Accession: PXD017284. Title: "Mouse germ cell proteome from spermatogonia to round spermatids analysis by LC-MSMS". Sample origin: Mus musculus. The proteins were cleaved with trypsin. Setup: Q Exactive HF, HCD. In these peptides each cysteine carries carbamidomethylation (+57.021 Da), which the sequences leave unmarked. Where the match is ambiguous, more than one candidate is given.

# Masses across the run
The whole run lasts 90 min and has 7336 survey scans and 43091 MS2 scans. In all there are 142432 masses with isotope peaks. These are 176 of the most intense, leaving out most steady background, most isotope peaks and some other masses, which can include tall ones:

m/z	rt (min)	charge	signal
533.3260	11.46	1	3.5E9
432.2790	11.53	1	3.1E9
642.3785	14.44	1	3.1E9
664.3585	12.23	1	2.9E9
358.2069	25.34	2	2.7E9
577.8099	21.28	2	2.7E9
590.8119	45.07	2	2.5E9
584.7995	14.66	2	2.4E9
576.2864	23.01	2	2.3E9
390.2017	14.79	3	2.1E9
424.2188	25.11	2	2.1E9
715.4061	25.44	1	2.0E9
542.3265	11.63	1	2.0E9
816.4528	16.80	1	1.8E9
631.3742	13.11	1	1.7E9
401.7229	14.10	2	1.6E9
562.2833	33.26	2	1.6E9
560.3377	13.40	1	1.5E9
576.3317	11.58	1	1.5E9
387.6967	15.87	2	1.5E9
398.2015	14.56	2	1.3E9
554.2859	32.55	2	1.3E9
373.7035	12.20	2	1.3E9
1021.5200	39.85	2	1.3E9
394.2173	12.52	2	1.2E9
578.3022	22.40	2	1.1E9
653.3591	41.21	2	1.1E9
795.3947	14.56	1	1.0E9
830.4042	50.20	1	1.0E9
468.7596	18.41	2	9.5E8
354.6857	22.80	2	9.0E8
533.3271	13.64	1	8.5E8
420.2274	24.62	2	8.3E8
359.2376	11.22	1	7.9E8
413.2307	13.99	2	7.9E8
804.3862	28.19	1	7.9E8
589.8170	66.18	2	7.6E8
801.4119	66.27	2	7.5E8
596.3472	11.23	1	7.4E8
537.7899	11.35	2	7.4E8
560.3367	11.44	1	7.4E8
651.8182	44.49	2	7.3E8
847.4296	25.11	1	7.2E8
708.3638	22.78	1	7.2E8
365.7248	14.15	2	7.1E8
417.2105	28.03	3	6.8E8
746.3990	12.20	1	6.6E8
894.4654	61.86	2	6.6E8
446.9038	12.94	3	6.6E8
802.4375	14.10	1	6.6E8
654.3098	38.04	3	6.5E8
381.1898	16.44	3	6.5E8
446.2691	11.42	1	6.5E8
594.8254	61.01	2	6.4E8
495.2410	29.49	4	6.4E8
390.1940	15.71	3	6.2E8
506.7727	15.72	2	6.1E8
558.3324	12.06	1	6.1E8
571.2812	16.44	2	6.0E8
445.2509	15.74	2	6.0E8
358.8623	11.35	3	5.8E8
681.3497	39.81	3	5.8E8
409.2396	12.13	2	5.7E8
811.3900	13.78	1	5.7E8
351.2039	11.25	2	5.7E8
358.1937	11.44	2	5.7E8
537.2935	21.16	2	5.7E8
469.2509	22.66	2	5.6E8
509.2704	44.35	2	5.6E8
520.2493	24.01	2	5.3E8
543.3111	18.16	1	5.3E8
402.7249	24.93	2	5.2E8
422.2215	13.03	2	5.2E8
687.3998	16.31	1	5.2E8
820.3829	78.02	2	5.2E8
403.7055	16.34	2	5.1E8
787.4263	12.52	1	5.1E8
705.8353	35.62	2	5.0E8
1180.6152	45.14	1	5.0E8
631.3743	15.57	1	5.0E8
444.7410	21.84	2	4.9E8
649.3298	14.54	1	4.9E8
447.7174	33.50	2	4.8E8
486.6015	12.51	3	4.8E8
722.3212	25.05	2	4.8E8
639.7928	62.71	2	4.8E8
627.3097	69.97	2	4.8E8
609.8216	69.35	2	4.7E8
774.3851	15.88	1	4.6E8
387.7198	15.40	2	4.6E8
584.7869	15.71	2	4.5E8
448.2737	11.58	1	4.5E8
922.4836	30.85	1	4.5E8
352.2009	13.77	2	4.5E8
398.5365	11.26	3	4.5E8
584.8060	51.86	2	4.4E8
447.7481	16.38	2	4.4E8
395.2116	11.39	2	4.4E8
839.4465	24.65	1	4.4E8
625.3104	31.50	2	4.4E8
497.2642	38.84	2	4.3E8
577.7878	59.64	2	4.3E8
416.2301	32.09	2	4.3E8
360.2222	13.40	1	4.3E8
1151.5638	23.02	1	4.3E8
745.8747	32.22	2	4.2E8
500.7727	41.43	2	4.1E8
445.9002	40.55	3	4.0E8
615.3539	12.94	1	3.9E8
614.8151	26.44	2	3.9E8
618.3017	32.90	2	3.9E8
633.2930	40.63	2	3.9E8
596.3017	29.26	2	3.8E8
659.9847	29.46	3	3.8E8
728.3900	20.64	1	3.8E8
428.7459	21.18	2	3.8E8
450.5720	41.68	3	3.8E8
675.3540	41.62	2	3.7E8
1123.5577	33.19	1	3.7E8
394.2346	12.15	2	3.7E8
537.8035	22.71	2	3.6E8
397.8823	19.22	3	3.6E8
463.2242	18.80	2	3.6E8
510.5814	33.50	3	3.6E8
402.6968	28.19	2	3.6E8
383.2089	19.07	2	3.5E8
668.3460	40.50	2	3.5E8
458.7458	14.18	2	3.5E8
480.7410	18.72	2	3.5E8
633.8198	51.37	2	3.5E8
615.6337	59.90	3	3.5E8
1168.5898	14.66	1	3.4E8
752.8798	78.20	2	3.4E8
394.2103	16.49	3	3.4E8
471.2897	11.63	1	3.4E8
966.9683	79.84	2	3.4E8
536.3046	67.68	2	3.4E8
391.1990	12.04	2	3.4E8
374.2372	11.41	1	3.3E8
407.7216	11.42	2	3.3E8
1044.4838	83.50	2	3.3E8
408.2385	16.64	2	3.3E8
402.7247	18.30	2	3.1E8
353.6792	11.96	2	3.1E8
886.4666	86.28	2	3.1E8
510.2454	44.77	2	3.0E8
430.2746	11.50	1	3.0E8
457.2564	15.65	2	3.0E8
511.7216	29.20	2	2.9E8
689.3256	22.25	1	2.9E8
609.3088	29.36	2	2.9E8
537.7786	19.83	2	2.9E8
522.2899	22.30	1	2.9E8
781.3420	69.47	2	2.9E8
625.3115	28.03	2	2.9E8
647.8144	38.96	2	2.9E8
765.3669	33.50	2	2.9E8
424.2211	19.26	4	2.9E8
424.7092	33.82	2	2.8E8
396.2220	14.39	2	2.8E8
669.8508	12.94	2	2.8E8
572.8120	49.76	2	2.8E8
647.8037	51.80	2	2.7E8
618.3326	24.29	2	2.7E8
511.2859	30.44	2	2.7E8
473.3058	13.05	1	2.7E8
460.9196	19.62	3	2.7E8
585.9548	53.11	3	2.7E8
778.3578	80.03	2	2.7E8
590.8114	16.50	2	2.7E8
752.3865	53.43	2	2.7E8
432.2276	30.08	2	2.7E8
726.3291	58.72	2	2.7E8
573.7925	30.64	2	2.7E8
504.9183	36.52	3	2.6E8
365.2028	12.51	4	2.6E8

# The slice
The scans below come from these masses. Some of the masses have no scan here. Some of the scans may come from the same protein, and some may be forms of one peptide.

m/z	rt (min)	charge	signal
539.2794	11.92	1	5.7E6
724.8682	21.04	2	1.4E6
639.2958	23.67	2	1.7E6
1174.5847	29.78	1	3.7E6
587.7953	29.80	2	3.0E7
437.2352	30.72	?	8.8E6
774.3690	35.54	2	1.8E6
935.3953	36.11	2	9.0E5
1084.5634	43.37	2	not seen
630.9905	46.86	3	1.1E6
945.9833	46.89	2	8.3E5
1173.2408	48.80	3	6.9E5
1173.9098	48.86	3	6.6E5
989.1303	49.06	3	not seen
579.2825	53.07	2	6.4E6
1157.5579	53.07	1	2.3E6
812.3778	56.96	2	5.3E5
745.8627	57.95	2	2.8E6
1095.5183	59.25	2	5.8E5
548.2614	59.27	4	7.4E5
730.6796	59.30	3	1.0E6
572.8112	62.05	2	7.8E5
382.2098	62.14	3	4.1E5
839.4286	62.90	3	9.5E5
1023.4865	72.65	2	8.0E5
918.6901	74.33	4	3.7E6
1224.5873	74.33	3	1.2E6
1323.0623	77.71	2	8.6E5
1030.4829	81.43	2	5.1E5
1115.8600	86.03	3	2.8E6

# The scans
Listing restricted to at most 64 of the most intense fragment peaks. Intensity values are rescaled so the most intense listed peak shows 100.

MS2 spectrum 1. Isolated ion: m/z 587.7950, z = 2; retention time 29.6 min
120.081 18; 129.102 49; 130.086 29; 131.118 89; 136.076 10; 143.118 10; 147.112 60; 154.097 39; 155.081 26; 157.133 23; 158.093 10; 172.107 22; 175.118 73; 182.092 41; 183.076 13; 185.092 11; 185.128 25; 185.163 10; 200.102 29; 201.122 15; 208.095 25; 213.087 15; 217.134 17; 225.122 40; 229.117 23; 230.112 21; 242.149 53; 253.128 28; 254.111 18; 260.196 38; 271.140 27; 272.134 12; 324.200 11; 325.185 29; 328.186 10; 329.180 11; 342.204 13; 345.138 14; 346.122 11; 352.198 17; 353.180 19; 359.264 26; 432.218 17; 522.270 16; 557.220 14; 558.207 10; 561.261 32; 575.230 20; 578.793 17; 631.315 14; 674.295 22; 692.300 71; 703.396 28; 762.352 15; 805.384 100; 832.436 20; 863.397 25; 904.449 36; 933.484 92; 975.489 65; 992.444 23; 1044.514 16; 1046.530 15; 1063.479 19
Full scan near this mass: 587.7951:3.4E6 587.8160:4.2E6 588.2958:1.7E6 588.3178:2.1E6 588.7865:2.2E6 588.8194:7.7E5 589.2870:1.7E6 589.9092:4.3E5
Peak identities: {"y1-17": 158.09, "a2": 172.11, "y1": 175.12, "b2-18": 182.09, "b2-17": 183.08, "b2": 200.10, "AAV internal": 242.15, "b3-18": 253.13, "b3-17": 254.11, "b3": 271.14, "b4-18": 352.20, "b4-17": 353.18, "y3": 432.22, "y4": 561.26, "precursor-18^2": 578.79, "y5-18": 674.30, "y5": 692.30, "y6": 805.38, "y7": 904.45, "y8": 975.49, "y9": 1046.53}
Top hit: QAAVLMEQER [99%]
Source protein: Splicing factor 3B subunit 2 (Sf3b2, Q3UJB0)

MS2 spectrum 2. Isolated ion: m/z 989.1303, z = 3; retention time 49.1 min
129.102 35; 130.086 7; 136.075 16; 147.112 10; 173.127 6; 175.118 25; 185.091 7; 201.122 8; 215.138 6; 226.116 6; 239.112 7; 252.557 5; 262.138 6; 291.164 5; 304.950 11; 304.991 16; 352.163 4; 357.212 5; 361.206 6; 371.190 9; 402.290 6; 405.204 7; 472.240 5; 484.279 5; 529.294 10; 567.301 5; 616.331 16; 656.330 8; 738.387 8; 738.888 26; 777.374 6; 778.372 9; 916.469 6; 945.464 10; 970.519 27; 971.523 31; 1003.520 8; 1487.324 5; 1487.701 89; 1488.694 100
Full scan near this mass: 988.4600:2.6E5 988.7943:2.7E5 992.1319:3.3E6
Peak identities: {"y1-18": 129.10, "y1-17": 130.09, "y1": 147.11, "y2": 262.14, "y3": 361.21, "y5": 529.29, "y6": 616.33, "b6": 656.33, "y10": 916.47}
Top hit: AVQQQTPSLDTDSSLTSDSSGSGVSPAVDK isolated at M+1 [90%]
Source protein: FYVE, RhoGEF and PH domain-containing protein 6 (Fgd6, Q69ZL1)

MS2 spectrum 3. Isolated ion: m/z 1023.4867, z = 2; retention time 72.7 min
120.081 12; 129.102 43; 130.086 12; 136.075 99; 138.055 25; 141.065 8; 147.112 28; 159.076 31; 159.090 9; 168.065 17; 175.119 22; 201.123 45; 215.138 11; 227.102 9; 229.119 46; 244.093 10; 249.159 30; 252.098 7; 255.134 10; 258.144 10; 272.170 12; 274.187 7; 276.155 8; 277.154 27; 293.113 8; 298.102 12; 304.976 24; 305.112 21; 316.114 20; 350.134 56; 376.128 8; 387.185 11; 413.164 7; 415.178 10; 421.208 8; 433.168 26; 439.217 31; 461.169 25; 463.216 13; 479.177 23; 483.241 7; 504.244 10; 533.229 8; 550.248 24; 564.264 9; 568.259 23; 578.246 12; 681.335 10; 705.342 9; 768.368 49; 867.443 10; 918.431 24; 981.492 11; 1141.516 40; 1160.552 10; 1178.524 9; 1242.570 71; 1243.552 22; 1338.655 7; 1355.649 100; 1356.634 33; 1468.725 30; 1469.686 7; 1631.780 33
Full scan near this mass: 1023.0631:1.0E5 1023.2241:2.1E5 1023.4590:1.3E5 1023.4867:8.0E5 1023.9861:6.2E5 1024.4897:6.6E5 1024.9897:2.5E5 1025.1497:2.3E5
Peak identities: {"y1-18": 129.10, "y1-17": 130.09, "imm. Y": 136.08, "y1": 147.11, "a2": 201.12, "LT internal": 215.14, "b2": 229.12, "YI-28 internal": 249.16, "y2-18": 258.14, "y2": 276.16, "YI internal": 277.15, "EY internal": 293.11, "EN[+0.9840]A-18 internal": 298.10, "EN[+0.9840]A internal": 316.11, "N[+0.9840]AY internal": 350.13, "TCN internal": 376.13, "a4": 387.19, "b4": 415.18, "y3-18": 421.21, "y3": 439.22, "N[+0.9840]AYI internal": 463.22, "EN[+0.9840]AY internal": 479.18, "y4-18": 550.25, "y4": 568.26, "b5": 578.25, "y5": 681.34, "y6": 768.37, "y7": 867.44, "y8": 981.49, "y9": 1141.52, "y10": 1242.57, "y11": 1355.65, "y12": 1468.73, "y13": 1631.78}
Top hit: VEN[+0.9840]AYILTCNVSLEYEK [98%]
Source protein: T-complex protein 1 subunit zeta (Cct6a, P80317)

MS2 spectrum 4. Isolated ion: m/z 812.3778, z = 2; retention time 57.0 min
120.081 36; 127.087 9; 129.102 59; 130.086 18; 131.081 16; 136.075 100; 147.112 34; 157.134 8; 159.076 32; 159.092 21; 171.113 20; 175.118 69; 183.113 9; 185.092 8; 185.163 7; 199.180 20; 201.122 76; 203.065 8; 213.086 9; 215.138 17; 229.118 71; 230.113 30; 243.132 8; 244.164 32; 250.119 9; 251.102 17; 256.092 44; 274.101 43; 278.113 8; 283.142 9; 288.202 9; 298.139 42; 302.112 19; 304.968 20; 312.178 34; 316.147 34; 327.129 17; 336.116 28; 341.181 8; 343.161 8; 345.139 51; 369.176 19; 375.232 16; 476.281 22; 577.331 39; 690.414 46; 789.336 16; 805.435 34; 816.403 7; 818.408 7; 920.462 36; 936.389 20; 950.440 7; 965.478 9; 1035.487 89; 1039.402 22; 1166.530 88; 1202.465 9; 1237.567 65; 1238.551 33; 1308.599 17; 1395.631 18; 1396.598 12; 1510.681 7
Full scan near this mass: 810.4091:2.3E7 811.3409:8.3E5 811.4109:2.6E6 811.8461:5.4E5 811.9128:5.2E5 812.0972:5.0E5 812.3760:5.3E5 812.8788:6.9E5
Peak identities: {"SA-28 internal": 131.08, "SA internal": 159.08, "y1": 175.12, "a2": 201.12, "DS internal": 203.07, "IT internal": 215.14, "b2": 229.12, "SAA internal": 230.11, "DSA-18 internal": 256.09, "DSA internal": 274.10, "y2": 288.20, "b3-18": 298.14, "b3": 316.15, "DSAA internal": 345.14, "b4-18": 369.18, "y3": 375.23, "y4": 476.28, "y5": 577.33, "y6": 690.41, "y7": 805.44, "y8": 920.46, "y9": 1035.49, "y10": 1166.53, "y11": 1237.57, "y12": 1308.60, "y13": 1395.63, "y14": 1510.68}
Top hit: IDSAAMN[+0.9840]DDITTSLR [99%]
Source protein: Exosome complex exonuclease RRP44 (Dis3, Q9CSH3)

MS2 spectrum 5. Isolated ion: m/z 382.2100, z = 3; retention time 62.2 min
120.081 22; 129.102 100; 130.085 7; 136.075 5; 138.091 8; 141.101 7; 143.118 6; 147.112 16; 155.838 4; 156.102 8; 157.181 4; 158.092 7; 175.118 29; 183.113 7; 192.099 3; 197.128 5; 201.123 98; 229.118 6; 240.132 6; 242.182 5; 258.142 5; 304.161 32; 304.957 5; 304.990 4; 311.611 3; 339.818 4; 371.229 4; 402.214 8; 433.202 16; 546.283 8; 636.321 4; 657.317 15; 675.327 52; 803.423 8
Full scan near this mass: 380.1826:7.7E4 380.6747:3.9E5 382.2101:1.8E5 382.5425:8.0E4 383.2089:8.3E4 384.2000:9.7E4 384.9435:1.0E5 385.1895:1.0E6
Peak identities: {"y1-17": 158.09, "y1": 175.12, "a2": 201.12, "b2": 229.12, "KE-18 internal": 240.13, "KE internal": 258.14, "y2": 304.16, "LKE internal": 371.23, "y6^2": 402.21, "y3": 433.20, "y4": 546.28, "y5-18": 657.32, "y5": 675.33, "y6": 803.42}
Top hit: DLLKELEER [99%]
Source protein: FYVE, RhoGEF and PH domain-containing protein 6 (Fgd6, Q69ZL1)

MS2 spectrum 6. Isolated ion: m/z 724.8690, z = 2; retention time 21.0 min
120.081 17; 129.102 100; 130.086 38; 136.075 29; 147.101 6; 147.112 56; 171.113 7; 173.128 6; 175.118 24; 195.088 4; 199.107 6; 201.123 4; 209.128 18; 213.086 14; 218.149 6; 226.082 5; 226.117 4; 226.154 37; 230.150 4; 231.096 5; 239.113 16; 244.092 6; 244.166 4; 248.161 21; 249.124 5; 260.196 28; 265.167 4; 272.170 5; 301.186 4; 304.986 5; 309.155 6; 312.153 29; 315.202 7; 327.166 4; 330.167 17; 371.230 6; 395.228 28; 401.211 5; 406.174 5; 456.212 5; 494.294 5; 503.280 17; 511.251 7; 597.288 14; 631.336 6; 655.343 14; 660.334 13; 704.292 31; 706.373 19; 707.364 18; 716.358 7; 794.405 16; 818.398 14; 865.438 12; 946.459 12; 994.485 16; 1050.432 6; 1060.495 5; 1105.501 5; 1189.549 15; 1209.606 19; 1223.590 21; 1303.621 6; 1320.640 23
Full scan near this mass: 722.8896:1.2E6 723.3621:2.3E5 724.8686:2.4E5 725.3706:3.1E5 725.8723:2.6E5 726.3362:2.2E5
Peak identities: {"y1-18": 129.10, "y1-17": 130.09, "imm. Y": 136.08, "y1": 147.11, "PT-28 internal": 171.11, "PT internal": 199.11, "b2-17": 209.13, "NE-18 internal": 226.08, "b2": 226.15, "NE internal": 244.09, "y2": 260.20, "PTQ-18 internal": 309.16, "PTQ internal": 327.17, "y3-18": 371.23, "y4": 503.28, "y5": 631.34, "b6": 655.34, "precursor-17^2": 716.36, "y6": 794.41, "b7": 818.40, "y7": 865.44, "b8": 946.46, "y8": 994.49, "b9": 1060.50, "y9-17": 1105.50, "b10": 1189.55, "y10": 1223.59, "y11-17": 1303.62, "y11": 1320.64}
Top hit: KPTQEAYQNELK [99%]
Source protein: FYVE, RhoGEF and PH domain-containing protein 6 (Fgd6, Q69ZL1)

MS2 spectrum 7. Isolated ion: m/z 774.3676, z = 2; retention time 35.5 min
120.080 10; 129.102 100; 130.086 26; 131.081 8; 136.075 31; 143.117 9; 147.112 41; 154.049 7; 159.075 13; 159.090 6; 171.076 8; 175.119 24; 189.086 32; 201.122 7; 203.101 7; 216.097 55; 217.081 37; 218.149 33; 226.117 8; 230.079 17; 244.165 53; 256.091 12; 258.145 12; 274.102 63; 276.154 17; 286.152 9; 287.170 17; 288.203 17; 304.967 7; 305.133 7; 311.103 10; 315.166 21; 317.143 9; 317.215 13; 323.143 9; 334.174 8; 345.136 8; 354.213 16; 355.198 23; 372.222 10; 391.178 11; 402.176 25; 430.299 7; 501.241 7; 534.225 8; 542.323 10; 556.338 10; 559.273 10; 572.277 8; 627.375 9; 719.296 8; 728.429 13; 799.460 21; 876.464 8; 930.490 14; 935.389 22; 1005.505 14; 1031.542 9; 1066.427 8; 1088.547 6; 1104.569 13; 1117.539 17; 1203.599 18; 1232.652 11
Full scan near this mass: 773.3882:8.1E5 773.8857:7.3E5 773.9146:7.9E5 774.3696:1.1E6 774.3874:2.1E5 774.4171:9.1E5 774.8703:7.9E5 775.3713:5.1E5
Peak identities: {"y1-18": 129.10, "y1-17": 130.09, "y1": 147.11, "a2": 189.09, "b2": 217.08, "y2": 244.17, "b3-18": 256.09, "b3": 274.10, "ATAA internal": 315.17, "a4": 317.14, "b4": 345.14, "y3-18": 354.21, "y3-17": 355.20, "y3": 372.22, "y5": 556.34, "y6": 627.38, "y7": 728.43, "y8": 799.46, "y9": 930.49, "y10": 1031.54, "y12": 1203.60}
Top hit: SEGAN[+0.9840]GTMATAAIQPK [98%]
Source protein: SH3 domain-containing kinase-binding protein 1 (Sh3kbp1, Q8R550)

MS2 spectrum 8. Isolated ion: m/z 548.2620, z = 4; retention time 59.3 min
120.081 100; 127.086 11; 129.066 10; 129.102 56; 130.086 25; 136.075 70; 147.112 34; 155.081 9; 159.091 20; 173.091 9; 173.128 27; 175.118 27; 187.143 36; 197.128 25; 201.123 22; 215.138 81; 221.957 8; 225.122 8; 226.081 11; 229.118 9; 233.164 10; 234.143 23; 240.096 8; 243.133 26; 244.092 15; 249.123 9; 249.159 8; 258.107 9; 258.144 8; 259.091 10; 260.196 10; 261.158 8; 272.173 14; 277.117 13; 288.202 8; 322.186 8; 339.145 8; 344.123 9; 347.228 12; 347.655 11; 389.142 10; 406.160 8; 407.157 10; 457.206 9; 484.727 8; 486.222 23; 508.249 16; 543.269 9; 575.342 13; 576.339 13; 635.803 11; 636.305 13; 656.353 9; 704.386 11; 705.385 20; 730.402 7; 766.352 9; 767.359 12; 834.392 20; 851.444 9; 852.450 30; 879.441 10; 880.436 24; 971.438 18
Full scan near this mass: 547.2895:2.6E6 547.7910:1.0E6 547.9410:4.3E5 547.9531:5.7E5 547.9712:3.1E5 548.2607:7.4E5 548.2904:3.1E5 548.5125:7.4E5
Peak identities: {"y1-18": 129.10, "y1-17": 130.09, "imm. Y": 136.08, "y1": 147.11, "imm. W": 159.09, "b2-18": 226.08, "b2": 244.09, "y2-18": 258.14, "b3-18": 389.14, "b3": 407.16, "y8^2": 486.22, "y10^2": 635.80, "y10^2 iso1": 636.31, "y7": 834.39, "y8": 971.44}
Top hit: ENYLEATVWIHGDKEEEK [90%]
Source protein: Exosome complex exonuclease RRP44 (Dis3, Q9CSH3)

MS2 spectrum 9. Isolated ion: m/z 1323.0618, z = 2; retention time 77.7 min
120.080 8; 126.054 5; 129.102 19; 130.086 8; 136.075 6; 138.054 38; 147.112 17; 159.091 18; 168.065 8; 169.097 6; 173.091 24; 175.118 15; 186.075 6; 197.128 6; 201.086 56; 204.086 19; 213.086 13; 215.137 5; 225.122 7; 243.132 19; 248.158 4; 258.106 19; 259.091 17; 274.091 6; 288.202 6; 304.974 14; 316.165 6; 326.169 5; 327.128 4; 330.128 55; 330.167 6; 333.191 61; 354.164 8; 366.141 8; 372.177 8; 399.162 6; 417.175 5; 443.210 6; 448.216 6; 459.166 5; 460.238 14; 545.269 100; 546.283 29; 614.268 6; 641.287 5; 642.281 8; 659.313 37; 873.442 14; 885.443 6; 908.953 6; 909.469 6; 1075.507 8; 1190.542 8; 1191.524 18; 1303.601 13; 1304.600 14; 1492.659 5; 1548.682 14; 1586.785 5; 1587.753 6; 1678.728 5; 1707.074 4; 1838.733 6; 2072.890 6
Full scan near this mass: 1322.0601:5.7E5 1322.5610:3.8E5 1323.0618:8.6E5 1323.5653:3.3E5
Peak identities: {"imm. F": 120.08, "y1-18": 129.10, "y1-17": 130.09, "y1": 147.11, "imm. W": 159.09, "a2": 173.09, "TL-18 internal": 197.13, "b2": 201.09, "PD internal": 213.09, "TL internal": 215.14, "EL-18 internal": 225.12, "EL internal": 243.13, "EE internal": 259.09, "y2-17": 316.17, "NPD internal": 327.13, "b3": 330.13, "LES internal": 330.17, "y2": 333.19, "EEL-18 internal": 354.16, "EEL internal": 372.18, "PDW internal": 399.16, "GMLD internal": 417.18, "b4": 443.21, "y3": 448.22, "y4": 545.27, "y5-17": 642.28, "y5": 659.31, "y7": 873.44, "y9": 1075.51, "y11": 1303.60, "y11 iso1": 1304.60, "y14": 1548.68}
Top hit: AEELESFCEGGMLDSDTLNPDWK isolated at M+2 [99%]
Source protein: SR-related and CTD-associated factor 4 (Scaf4, Q7TSH6)

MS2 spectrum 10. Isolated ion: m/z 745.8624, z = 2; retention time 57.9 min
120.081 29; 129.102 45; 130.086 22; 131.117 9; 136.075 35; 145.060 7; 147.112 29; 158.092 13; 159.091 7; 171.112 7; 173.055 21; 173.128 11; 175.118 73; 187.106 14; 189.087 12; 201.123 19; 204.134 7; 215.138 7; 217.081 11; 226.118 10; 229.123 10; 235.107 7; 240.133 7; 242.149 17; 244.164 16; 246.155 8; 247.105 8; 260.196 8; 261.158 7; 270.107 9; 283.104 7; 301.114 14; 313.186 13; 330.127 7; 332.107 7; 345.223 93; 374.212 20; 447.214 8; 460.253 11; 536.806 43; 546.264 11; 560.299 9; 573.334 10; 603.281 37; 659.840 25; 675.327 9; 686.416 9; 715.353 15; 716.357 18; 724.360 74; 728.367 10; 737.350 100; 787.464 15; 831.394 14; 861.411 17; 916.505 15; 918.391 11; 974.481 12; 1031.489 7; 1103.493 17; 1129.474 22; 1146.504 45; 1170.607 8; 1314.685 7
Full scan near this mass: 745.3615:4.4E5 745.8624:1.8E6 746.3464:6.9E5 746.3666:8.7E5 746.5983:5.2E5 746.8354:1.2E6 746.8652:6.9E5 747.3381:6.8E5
Peak identities: {"a1": 145.06, "y1-17": 158.09, "VA internal": 171.11, "b1": 173.06, "y1": 175.12, "TL internal": 215.14, "y2": 246.16, "y3": 345.22, "y4": 460.25, "y9^2": 536.81, "y5": 573.33, "y11^2": 659.84, "y6": 686.42, "precursor-17^2": 737.35, "y7": 787.46, "y8": 916.51, "b7": 918.39, "b9-17": 1129.47, "b9": 1146.50, "y10-17": 1170.61}
Top hit: [+43.0058]-EMDRETLIDVAR [85%]
Source protein: T-complex protein 1 subunit zeta (Cct6a, P80317)

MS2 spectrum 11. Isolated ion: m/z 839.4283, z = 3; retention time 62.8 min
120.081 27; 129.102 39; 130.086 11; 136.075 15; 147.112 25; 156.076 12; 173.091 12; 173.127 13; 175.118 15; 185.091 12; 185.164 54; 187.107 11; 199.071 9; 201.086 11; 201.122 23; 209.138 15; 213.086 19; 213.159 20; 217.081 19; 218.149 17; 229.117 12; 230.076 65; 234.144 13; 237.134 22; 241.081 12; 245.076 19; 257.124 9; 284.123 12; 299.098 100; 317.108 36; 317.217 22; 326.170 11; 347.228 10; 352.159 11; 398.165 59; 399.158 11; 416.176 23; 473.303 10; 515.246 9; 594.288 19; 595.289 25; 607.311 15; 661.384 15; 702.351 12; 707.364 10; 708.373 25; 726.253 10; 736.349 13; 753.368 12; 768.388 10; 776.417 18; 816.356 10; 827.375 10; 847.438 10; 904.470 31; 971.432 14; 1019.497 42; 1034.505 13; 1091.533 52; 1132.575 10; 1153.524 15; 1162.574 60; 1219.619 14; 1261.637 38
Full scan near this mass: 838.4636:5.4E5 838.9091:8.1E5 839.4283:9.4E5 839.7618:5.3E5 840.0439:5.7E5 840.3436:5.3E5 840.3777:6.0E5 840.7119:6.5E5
Peak identities: no ion series assigned
Top hit: no peptide assigned

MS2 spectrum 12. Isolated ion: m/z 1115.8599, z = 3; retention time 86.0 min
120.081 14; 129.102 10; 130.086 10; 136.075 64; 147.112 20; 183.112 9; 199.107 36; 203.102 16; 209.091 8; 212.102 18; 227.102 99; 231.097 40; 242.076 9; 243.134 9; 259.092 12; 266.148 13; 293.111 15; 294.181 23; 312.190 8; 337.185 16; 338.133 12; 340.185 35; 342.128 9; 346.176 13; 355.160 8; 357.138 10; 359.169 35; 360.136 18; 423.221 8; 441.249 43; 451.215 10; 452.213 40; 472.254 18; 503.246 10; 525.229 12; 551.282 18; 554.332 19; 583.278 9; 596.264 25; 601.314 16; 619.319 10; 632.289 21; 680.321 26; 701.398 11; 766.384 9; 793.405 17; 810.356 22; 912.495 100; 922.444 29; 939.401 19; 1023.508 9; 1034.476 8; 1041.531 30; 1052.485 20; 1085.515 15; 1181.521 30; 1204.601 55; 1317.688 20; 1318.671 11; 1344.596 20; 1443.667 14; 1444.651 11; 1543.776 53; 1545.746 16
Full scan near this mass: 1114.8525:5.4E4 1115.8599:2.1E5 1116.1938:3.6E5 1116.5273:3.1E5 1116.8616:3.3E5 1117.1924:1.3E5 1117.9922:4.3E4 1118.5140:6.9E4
Peak identities: {"imm. F": 120.08, "y1-18": 129.10, "y1-17": 130.09, "imm. Y": 136.08, "y1": 147.11, "EP-28 internal": 199.11, "TE-28 internal": 203.10, "EP-18 internal": 209.09, "PN internal": 212.10, "EP internal": 227.10, "TE internal": 231.10, "b3-18": 242.08, "EI internal": 243.13, "EE internal": 259.09, "PPA internal": 266.15, "EY internal": 293.11, "y2": 294.18, "PPAA internal": 337.19, "PEI internal": 340.19, "TEE-18 internal": 342.13, "PAAD internal": 355.16, "b4": 357.14, "PNF internal": 359.17, "TEE internal": 360.14, "y3": 441.25, "PPAAD internal": 452.21, "PNFI internal": 472.25, "PEIY internal": 503.25, "b6": 525.23, "PPAADV internal": 551.28, "y4": 554.33, "b7": 596.26, "PNFIF internal": 619.32, "PEIYE internal": 632.29, "y5": 701.40, "PNFIFF internal": 766.38, "b9": 810.36, "y7": 912.50, "b10": 939.40, "b11-18": 1034.48, "y8": 1041.53, "b11": 1052.49, "b12": 1181.52, "y9": 1204.60, "y10": 1317.69, "b13": 1344.60, "b14": 1443.67, "y12": 1543.78}
Top hit: GSDPPAADVEIEYVTEEPEIYEPNFIFFK [99%]
Source protein: Splicing factor 3B subunit 2 (Sf3b2, Q3UJB0)

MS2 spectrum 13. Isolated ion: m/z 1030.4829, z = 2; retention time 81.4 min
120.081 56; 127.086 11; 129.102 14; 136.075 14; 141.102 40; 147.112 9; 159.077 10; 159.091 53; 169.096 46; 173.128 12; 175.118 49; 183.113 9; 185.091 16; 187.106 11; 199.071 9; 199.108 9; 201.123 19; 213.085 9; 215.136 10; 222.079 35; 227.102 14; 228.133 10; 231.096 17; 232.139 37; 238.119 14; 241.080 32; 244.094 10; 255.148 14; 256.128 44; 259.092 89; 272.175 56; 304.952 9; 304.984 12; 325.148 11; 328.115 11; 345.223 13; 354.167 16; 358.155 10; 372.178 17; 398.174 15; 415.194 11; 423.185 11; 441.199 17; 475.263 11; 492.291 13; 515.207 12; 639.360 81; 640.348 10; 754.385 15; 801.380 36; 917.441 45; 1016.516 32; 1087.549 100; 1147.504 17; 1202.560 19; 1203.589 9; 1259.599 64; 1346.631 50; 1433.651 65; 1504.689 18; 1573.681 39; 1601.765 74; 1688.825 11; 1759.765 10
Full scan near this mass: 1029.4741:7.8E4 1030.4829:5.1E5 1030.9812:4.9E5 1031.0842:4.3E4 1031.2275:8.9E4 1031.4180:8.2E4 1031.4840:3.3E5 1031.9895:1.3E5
Peak identities: {"imm. F": 120.08, "imm. Y": 136.08, "PA-28 internal": 141.10, "AS internal": 159.08, "PA internal": 169.10, "LS-28 internal": 173.13, "y1": 175.12, "LS-18 internal": 183.11, "SP internal": 185.09, "LS internal": 201.12, "a2": 231.10, "y2": 232.14, "SPA-18 internal": 238.12, "b2-18": 241.08, "GN[+0.9840]A internal": 244.09, "SPA internal": 256.13, "b2": 259.09, "y3": 345.22, "b3-18": 354.17, "b3": 372.18, "b4-18": 441.20, "y4-17": 475.26, "y4": 492.29, "PASSGN[+0.9840] internal": 515.21, "y5": 639.36, "y6": 754.39, "y15^2": 801.38, "y7": 917.44, "y8": 1016.52, "y9": 1087.55, "y11": 1259.60, "y12": 1346.63, "y13": 1433.65, "y14": 1504.69, "y15": 1601.77}
Top hit: EELSPASSGN[+0.9840]AVYDFFIGR [99%]
Source protein: Delta(14)-sterol reductase LBR (Lbr, Q3U9G9)

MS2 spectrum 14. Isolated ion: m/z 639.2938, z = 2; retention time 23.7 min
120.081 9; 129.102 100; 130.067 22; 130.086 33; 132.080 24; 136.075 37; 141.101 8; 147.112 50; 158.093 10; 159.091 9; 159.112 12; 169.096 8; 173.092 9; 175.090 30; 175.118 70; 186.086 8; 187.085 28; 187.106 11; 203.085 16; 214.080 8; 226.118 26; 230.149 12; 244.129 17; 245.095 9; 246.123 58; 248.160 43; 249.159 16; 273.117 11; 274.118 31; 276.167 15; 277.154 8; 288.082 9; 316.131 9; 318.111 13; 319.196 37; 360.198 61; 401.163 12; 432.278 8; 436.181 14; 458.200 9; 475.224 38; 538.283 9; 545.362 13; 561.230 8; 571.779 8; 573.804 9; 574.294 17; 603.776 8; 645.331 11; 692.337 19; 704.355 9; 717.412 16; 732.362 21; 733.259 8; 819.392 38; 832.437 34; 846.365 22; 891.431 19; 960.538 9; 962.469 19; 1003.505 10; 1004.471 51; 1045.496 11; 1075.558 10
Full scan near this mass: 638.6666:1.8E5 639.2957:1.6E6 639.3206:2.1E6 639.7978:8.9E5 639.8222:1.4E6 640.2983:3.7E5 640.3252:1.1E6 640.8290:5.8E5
Peak identities: {"y1-17": 158.09, "imm. W": 159.09, "y1": 175.12, "a2": 246.12, "GQS internal": 273.12, "b2": 274.12, "y3": 360.20, "y4-17": 458.20, "y4": 475.22, "y5": 574.29, "y6": 645.33, "y7": 732.36, "y8": 819.39, "y10": 1004.47}
Top hit: SWGQSSAVN[+0.9840]GQR [99%]
Source protein: FYVE, RhoGEF and PH domain-containing protein 6 (Fgd6, Q69ZL1)

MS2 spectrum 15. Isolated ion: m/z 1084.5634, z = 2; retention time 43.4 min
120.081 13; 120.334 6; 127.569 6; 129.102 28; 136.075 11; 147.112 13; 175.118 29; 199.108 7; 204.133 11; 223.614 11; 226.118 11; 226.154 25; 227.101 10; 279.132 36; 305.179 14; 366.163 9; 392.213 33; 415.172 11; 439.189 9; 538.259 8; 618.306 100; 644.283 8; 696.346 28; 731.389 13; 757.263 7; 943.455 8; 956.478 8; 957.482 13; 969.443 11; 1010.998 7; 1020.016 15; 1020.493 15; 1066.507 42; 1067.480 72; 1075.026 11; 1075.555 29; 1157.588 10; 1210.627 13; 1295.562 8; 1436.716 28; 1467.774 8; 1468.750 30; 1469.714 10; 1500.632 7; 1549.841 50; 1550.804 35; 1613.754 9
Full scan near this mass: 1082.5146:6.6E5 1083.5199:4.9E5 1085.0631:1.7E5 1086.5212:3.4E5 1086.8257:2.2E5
Peak identities: {"y1-18": 129.10, "y1": 147.11, "PT internal": 199.11, "y2": 204.13, "b2": 226.15, "EP internal": 227.10, "y3": 305.18, "y4": 392.21, "y6": 618.31, "y7": 731.39, "y9": 957.48, "b18^2": 1011.00, "y18^2": 1020.02, "precursor-17^2": 1075.56, "b10": 1210.63, "b12": 1436.72, "b13": 1549.84}
Top hit: KPTLNLEEREPELPESTGK isolated at M+1 [99%]
Source protein: FYVE, RhoGEF and PH domain-containing protein 6 (Fgd6, Q69ZL1)

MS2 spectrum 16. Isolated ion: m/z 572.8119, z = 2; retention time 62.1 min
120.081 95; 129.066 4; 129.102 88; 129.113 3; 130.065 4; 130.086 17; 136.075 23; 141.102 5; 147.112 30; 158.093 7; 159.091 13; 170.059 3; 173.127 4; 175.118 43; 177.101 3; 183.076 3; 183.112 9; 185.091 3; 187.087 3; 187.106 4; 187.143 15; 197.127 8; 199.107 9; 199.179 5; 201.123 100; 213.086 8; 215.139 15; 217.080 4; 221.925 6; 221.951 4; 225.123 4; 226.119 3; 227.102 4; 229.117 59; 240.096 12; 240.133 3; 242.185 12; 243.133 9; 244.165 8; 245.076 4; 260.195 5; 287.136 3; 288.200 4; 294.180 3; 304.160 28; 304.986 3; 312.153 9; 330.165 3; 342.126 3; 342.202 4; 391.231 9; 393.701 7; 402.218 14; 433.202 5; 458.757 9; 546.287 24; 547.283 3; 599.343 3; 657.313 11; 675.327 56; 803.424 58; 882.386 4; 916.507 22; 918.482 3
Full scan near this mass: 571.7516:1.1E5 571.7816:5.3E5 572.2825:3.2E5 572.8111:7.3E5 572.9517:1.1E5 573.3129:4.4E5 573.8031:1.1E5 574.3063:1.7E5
Same neutral mass as scan 5, at another charge and at about the same time. The peaks in common include scan 5's b2, y1, y2, y3, y4, y5, y6 and y6^2.
Peak identities: {"imm. R": 129.11, "y1-17": 158.09, "y1": 175.12, "a2": 201.12, "EL-28 internal": 215.14, "EL-18 internal": 225.12, "b2": 229.12, "LK internal": 242.19, "EL internal": 243.13, "y2-17": 287.14, "y2": 304.16, "b3": 342.20, "y6-17^2": 393.70, "y6^2": 402.22, "y3": 433.20, "y7^2": 458.76, "y4": 546.29, "b5": 599.34, "y5-18": 657.31, "y5": 675.33, "y6": 803.42, "y7": 916.51}
Top hit: DLLKELEER [99%]
Source protein: FYVE, RhoGEF and PH domain-containing protein 6 (Fgd6, Q69ZL1)

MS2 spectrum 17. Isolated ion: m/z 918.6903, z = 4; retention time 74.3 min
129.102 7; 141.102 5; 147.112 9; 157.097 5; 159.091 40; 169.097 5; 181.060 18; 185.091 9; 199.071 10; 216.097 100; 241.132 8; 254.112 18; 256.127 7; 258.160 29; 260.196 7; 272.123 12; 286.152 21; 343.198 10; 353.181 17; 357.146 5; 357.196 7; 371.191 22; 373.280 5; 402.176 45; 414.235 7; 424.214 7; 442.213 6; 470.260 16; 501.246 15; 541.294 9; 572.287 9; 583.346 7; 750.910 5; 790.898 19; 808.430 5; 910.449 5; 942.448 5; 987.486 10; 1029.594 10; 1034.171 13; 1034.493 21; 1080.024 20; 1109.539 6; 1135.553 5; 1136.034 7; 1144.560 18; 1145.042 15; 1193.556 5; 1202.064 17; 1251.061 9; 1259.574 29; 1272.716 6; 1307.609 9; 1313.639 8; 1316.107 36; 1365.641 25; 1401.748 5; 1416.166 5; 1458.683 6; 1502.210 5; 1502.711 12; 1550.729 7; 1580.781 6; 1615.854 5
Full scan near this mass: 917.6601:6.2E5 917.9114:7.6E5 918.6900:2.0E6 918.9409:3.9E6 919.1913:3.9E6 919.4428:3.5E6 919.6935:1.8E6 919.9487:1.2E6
Peak identities: {"y1-18": 129.10, "AP-28 internal": 141.10, "y1": 147.11, "PS-28 internal": 157.10, "imm. W": 159.09, "AP internal": 169.10, "PS internal": 185.09, "b2-17": 199.07, "b2": 216.10, "PSS-18 internal": 254.11, "APS internal": 256.13, "WV-28 internal": 258.16, "y2": 260.20, "PSS internal": 272.12, "WV internal": 286.15, "PSSV internal": 371.19, "y3": 373.28, "b3": 402.18, "PSSVV internal": 470.26, "b4": 501.25, "b5": 572.29, "PSSVVL internal": 583.35, "y12^2": 750.91, "y13^2": 808.43, "y16^2": 987.49, "y8": 1029.59, "y27^3": 1034.17, "y18^2": 1080.02, "y19-18^2": 1135.55, "y19-17^2": 1136.03, "y19^2": 1144.56, "y20-17^2": 1193.56, "y20^2": 1202.06, "y21-17^2": 1251.06, "y21^2": 1259.57, "y10": 1272.72, "y22-17^2": 1307.61, "y22^2": 1316.11, "y23^2": 1365.64, "y11": 1401.75, "y25^2": 1458.68, "y26^2": 1502.21, "y26^2 iso1": 1502.71, "y27^2": 1550.73, "y13": 1615.85}
Top hit: SQWVAPSSVVLDDEGQNEDDVEKDEERELLLK [99%]
Source protein: Exosome complex exonuclease RRP44 (Dis3, Q9CSH3)

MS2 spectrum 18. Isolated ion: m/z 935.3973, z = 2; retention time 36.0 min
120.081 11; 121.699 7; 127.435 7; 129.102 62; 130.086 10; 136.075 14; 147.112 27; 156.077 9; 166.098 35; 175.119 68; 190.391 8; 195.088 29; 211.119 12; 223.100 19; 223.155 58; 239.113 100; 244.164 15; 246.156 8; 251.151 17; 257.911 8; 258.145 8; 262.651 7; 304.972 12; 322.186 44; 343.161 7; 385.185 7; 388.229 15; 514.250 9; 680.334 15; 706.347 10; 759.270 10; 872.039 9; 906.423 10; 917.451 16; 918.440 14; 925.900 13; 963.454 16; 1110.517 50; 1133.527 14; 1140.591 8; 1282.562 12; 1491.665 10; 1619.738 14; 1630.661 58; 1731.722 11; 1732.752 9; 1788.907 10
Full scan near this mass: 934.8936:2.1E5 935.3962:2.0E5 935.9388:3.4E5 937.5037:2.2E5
Peak identities: {"imm. F": 120.08, "imm. Y": 136.08, "y1": 175.12, "a2": 211.12, "b2": 239.11, "ENV internal": 343.16, "y3": 388.23, "y5": 680.33, "b7": 759.27, "y7": 906.42, "y8": 963.45, "y9": 1110.52, "y11": 1282.56, "y14": 1630.66, "y15": 1731.72}
Top hit: HTSCTGDFGPEYENVR isolated at M+1 [99%]
Source protein: FYVE, RhoGEF and PH domain-containing protein 6 (Fgd6, Q69ZL1)

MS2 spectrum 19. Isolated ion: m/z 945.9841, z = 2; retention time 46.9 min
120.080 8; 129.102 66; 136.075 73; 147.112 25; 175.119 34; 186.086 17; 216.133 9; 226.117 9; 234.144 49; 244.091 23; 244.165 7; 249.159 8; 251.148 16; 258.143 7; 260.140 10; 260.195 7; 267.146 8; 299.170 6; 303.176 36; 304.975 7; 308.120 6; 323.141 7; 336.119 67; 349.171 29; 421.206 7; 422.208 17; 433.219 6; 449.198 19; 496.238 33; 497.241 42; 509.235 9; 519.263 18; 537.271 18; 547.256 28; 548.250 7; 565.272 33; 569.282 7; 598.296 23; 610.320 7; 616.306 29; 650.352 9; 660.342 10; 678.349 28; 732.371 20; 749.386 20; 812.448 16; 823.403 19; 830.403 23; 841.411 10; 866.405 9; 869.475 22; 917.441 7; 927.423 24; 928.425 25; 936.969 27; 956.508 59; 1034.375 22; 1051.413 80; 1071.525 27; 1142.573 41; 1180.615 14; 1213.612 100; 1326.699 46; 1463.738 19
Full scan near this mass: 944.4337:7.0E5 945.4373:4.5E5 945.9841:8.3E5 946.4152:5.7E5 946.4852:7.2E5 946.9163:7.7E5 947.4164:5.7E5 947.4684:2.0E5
Peak identities: {"y1": 175.12, "LGQ internal": 299.17, "y2": 303.18, "GQH internal": 323.14, "a5": 537.27, "b5-18": 547.26, "b5-17": 548.25, "b5": 565.27, "y12-18^2": 598.30, "a6": 650.35, "b6-18": 660.34, "b6": 678.35, "y14^2": 732.37, "b7": 749.39, "y7": 812.45, "y8": 869.48, "b9-18": 917.44, "precursor-18^2": 936.97, "y9": 956.51, "y10": 1071.53, "y11": 1142.57, "y12": 1213.61, "y13": 1326.70, "y14": 1463.74}
Top hit: ELGQHLAADSGPGLIEQR [99%]
Source protein: GTP-binding protein 8 (Gtpbp8, Q9CY28)

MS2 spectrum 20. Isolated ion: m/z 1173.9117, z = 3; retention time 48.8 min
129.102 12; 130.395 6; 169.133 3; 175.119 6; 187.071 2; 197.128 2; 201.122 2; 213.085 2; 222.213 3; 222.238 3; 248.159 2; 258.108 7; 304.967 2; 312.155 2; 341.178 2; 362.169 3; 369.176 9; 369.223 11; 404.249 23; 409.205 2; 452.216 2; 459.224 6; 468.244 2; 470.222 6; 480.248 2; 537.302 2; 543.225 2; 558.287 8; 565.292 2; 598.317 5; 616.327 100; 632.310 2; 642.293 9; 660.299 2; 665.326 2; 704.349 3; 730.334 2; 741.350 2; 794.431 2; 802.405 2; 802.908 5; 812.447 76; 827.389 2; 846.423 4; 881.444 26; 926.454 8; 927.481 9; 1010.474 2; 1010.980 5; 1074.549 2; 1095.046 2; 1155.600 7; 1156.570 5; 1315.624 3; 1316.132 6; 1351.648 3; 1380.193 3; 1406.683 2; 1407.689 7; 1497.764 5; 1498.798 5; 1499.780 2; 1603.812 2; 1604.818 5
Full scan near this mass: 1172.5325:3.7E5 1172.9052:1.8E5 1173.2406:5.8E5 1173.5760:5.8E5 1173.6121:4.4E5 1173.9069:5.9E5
Peak identities: {"y1": 175.12, "b2": 187.07, "b3": 258.11, "y3": 369.22, "b6-18": 543.23, "a7": 632.31, "b7-18": 642.29, "b7": 660.30, "b13^2": 665.33, "y14^2": 704.35, "b8-18": 741.35, "y16^2": 802.41, "y16^2 iso1": 802.91, "y9": 881.44, "y26^2": 1315.62, "y26^2 iso1": 1316.13, "y14": 1407.69, "y16": 1603.81, "y16 iso1": 1604.82}
Top hit: GEAMATVVKPEESPAEVTSPVGPEKDPGSAAEPPR isolated at M+3 [90%]
Source protein: SR-related and CTD-associated factor 4 (Scaf4, Q7TSH6)

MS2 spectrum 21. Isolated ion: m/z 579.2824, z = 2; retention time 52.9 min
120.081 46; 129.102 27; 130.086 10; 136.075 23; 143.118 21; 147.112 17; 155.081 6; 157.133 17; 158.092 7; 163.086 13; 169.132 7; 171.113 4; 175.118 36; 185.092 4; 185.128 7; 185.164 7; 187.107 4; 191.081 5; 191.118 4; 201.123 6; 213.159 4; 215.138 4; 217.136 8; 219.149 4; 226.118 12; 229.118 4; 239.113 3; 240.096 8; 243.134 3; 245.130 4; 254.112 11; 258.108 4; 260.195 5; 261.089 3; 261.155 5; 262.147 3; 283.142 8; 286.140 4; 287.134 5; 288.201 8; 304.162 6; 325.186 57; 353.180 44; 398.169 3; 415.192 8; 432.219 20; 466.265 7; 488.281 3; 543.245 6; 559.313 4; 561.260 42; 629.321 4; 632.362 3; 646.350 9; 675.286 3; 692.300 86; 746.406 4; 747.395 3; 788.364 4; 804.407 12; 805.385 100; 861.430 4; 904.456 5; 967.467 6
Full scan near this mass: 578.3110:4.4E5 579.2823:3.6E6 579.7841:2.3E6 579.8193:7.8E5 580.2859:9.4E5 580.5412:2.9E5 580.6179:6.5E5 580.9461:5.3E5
Compared with scan 1, this peptide measures about 17.03 Da lighter. Recurring here: that scan's y1, y3, y4, y5, y6 and y7. Shifted by that mass: scan 1's b3 to 254.11.
Peak identities: {"AV-28 internal": 143.12, "a2": 155.08, "y1-17": 158.09, "AV internal": 171.11, "y1": 175.12, "VL-28 internal": 185.16, "VL internal": 213.16, "LM-28 internal": 217.14, "a3": 226.12, "EQ-18 internal": 240.10, "LM internal": 245.13, "b3": 254.11, "EQ internal": 258.11, "ME internal": 261.09, "y2-17": 287.13, "y2": 304.16, "a4": 325.19, "b4": 353.18, "y3-17": 415.19, "y3": 432.22, "b5": 466.27, "y4-18": 543.25, "y4": 561.26, "y5": 692.30, "y6-17": 788.36, "y6": 805.39, "y7": 904.46}
Top hit: [-17.0265]-QAAVLMEQER [99%]
Source protein: Splicing factor 3B subunit 2 (Sf3b2, Q3UJB0)

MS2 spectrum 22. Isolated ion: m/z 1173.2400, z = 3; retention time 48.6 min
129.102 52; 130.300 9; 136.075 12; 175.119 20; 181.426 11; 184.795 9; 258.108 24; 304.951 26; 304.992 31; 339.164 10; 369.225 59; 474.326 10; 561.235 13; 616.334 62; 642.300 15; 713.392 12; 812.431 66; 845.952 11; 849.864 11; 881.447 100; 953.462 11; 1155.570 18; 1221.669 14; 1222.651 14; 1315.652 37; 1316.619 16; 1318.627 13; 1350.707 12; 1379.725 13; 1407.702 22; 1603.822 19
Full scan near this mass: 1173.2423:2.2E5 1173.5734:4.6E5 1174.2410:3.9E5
Peak identities: {"y1": 175.12, "b3": 258.11, "y3": 369.23, "b6": 561.24, "b7-18": 642.30, "y9": 881.45, "y26^2": 1315.65, "b26^2": 1318.63, "y14": 1407.70, "y16": 1603.82}
Top hit: GEAMATVVKPEESPAEVTSPVGPEKDPGSAAEPPR isolated at M+1 [60%]
Source protein: SR-related and CTD-associated factor 4 (Scaf4, Q7TSH6), if the peptide is right

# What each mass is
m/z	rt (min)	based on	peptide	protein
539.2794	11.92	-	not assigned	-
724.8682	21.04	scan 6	KPTQEAYQNELK	Fgd6
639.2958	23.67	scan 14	SWGQSSAVN[+0.9840]GQR	Fgd6
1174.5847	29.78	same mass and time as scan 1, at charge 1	QAAVLMEQER	Sf3b2
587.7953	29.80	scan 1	QAAVLMEQER	Sf3b2
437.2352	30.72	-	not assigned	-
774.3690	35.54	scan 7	SEGAN[+0.9840]GTMATAAIQPK	Sh3kbp1
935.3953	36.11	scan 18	HTSCTGDFGPEYENVR isolated at M+1	Fgd6
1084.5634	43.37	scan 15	KPTLNLEEREPELPESTGK isolated at M+1	Fgd6
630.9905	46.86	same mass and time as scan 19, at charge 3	ELGQHLAADSGPGLIEQR	Gtpbp8
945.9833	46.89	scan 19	ELGQHLAADSGPGLIEQR	Gtpbp8
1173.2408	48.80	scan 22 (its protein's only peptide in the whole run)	GEAMATVVKPEESPAEVTSPVGPEKDPGSAAEPPR isolated at M+1 (uncertain)	Scaf4, if the peptide is right (rests on one peptide)
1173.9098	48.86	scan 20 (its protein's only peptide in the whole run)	GEAMATVVKPEESPAEVTSPVGPEKDPGSAAEPPR isolated at M+3	Scaf4 (rests on one peptide)
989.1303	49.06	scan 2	AVQQQTPSLDTDSSLTSDSSGSGVSPAVDK isolated at M+1	Fgd6
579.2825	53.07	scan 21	[-17.0265]-QAAVLMEQER	Sf3b2
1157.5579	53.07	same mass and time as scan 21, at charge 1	[-17.0265]-QAAVLMEQER	Sf3b2
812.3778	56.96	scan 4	IDSAAMN[+0.9840]DDITTSLR	Dis3
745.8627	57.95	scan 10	[+43.0058]-EMDRETLIDVAR	Cct6a
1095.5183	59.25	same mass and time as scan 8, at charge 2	ENYLEATVWIHGDKEEEK	Dis3
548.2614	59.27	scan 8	ENYLEATVWIHGDKEEEK	Dis3
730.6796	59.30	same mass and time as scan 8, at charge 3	ENYLEATVWIHGDKEEEK	Dis3
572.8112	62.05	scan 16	DLLKELEER	Fgd6
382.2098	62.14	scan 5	DLLKELEER	Fgd6
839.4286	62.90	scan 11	not assigned	-
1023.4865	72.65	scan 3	VEN[+0.9840]AYILTCNVSLEYEK	Cct6a
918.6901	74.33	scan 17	SQWVAPSSVVLDDEGQNEDDVEKDEERELLLK	Dis3
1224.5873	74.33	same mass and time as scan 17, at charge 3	SQWVAPSSVVLDDEGQNEDDVEKDEERELLLK	Dis3
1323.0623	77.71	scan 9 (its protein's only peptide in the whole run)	AEELESFCEGGMLDSDTLNPDWK isolated at M+2	Scaf4 (rests on one peptide)
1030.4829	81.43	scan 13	EELSPASSGN[+0.9840]AVYDFFIGR	Lbr
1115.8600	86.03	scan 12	GSDPPAADVEIEYVTEEPEIYEPNFIFFK	Sf3b2

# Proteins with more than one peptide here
- Scans 1, 12 and 21: 2 peptides of Splicing factor 3B subunit 2 (Sf3b2, Q3UJB0). These scans cover residues 166-175 and 342-370 of its 878 residues.
- Scans 2, 5, 6, 14, 15, 16 and 18: 6 peptides of FYVE, RhoGEF and PH domain-containing protein 6 (Fgd6, Q69ZL1). These scans cover residues 74-92, 396-425, 683-694, 706-721, 904-912 and 1112-1123 of its 1399 residues.
- Scans 3 and 10: 2 peptides of T-complex protein 1 subunit zeta (Cct6a, P80317). These scans cover residues 142-153 and 225-241 of its 531 residues.
- Scans 4, 8 and 17: 3 peptides of Exosome complex exonuclease RRP44 (Dis3, Q9CSH3). These scans cover residues 256-273, 300-331 and 597-611 of its 958 residues.
- Scans 9 and 20: 2 peptides of SR-related and CTD-associated factor 4 (Scaf4, Q7TSH6). These scans cover residues 670-692 and 1149-1183 of its 1183 residues. Scan 22 may belong here too.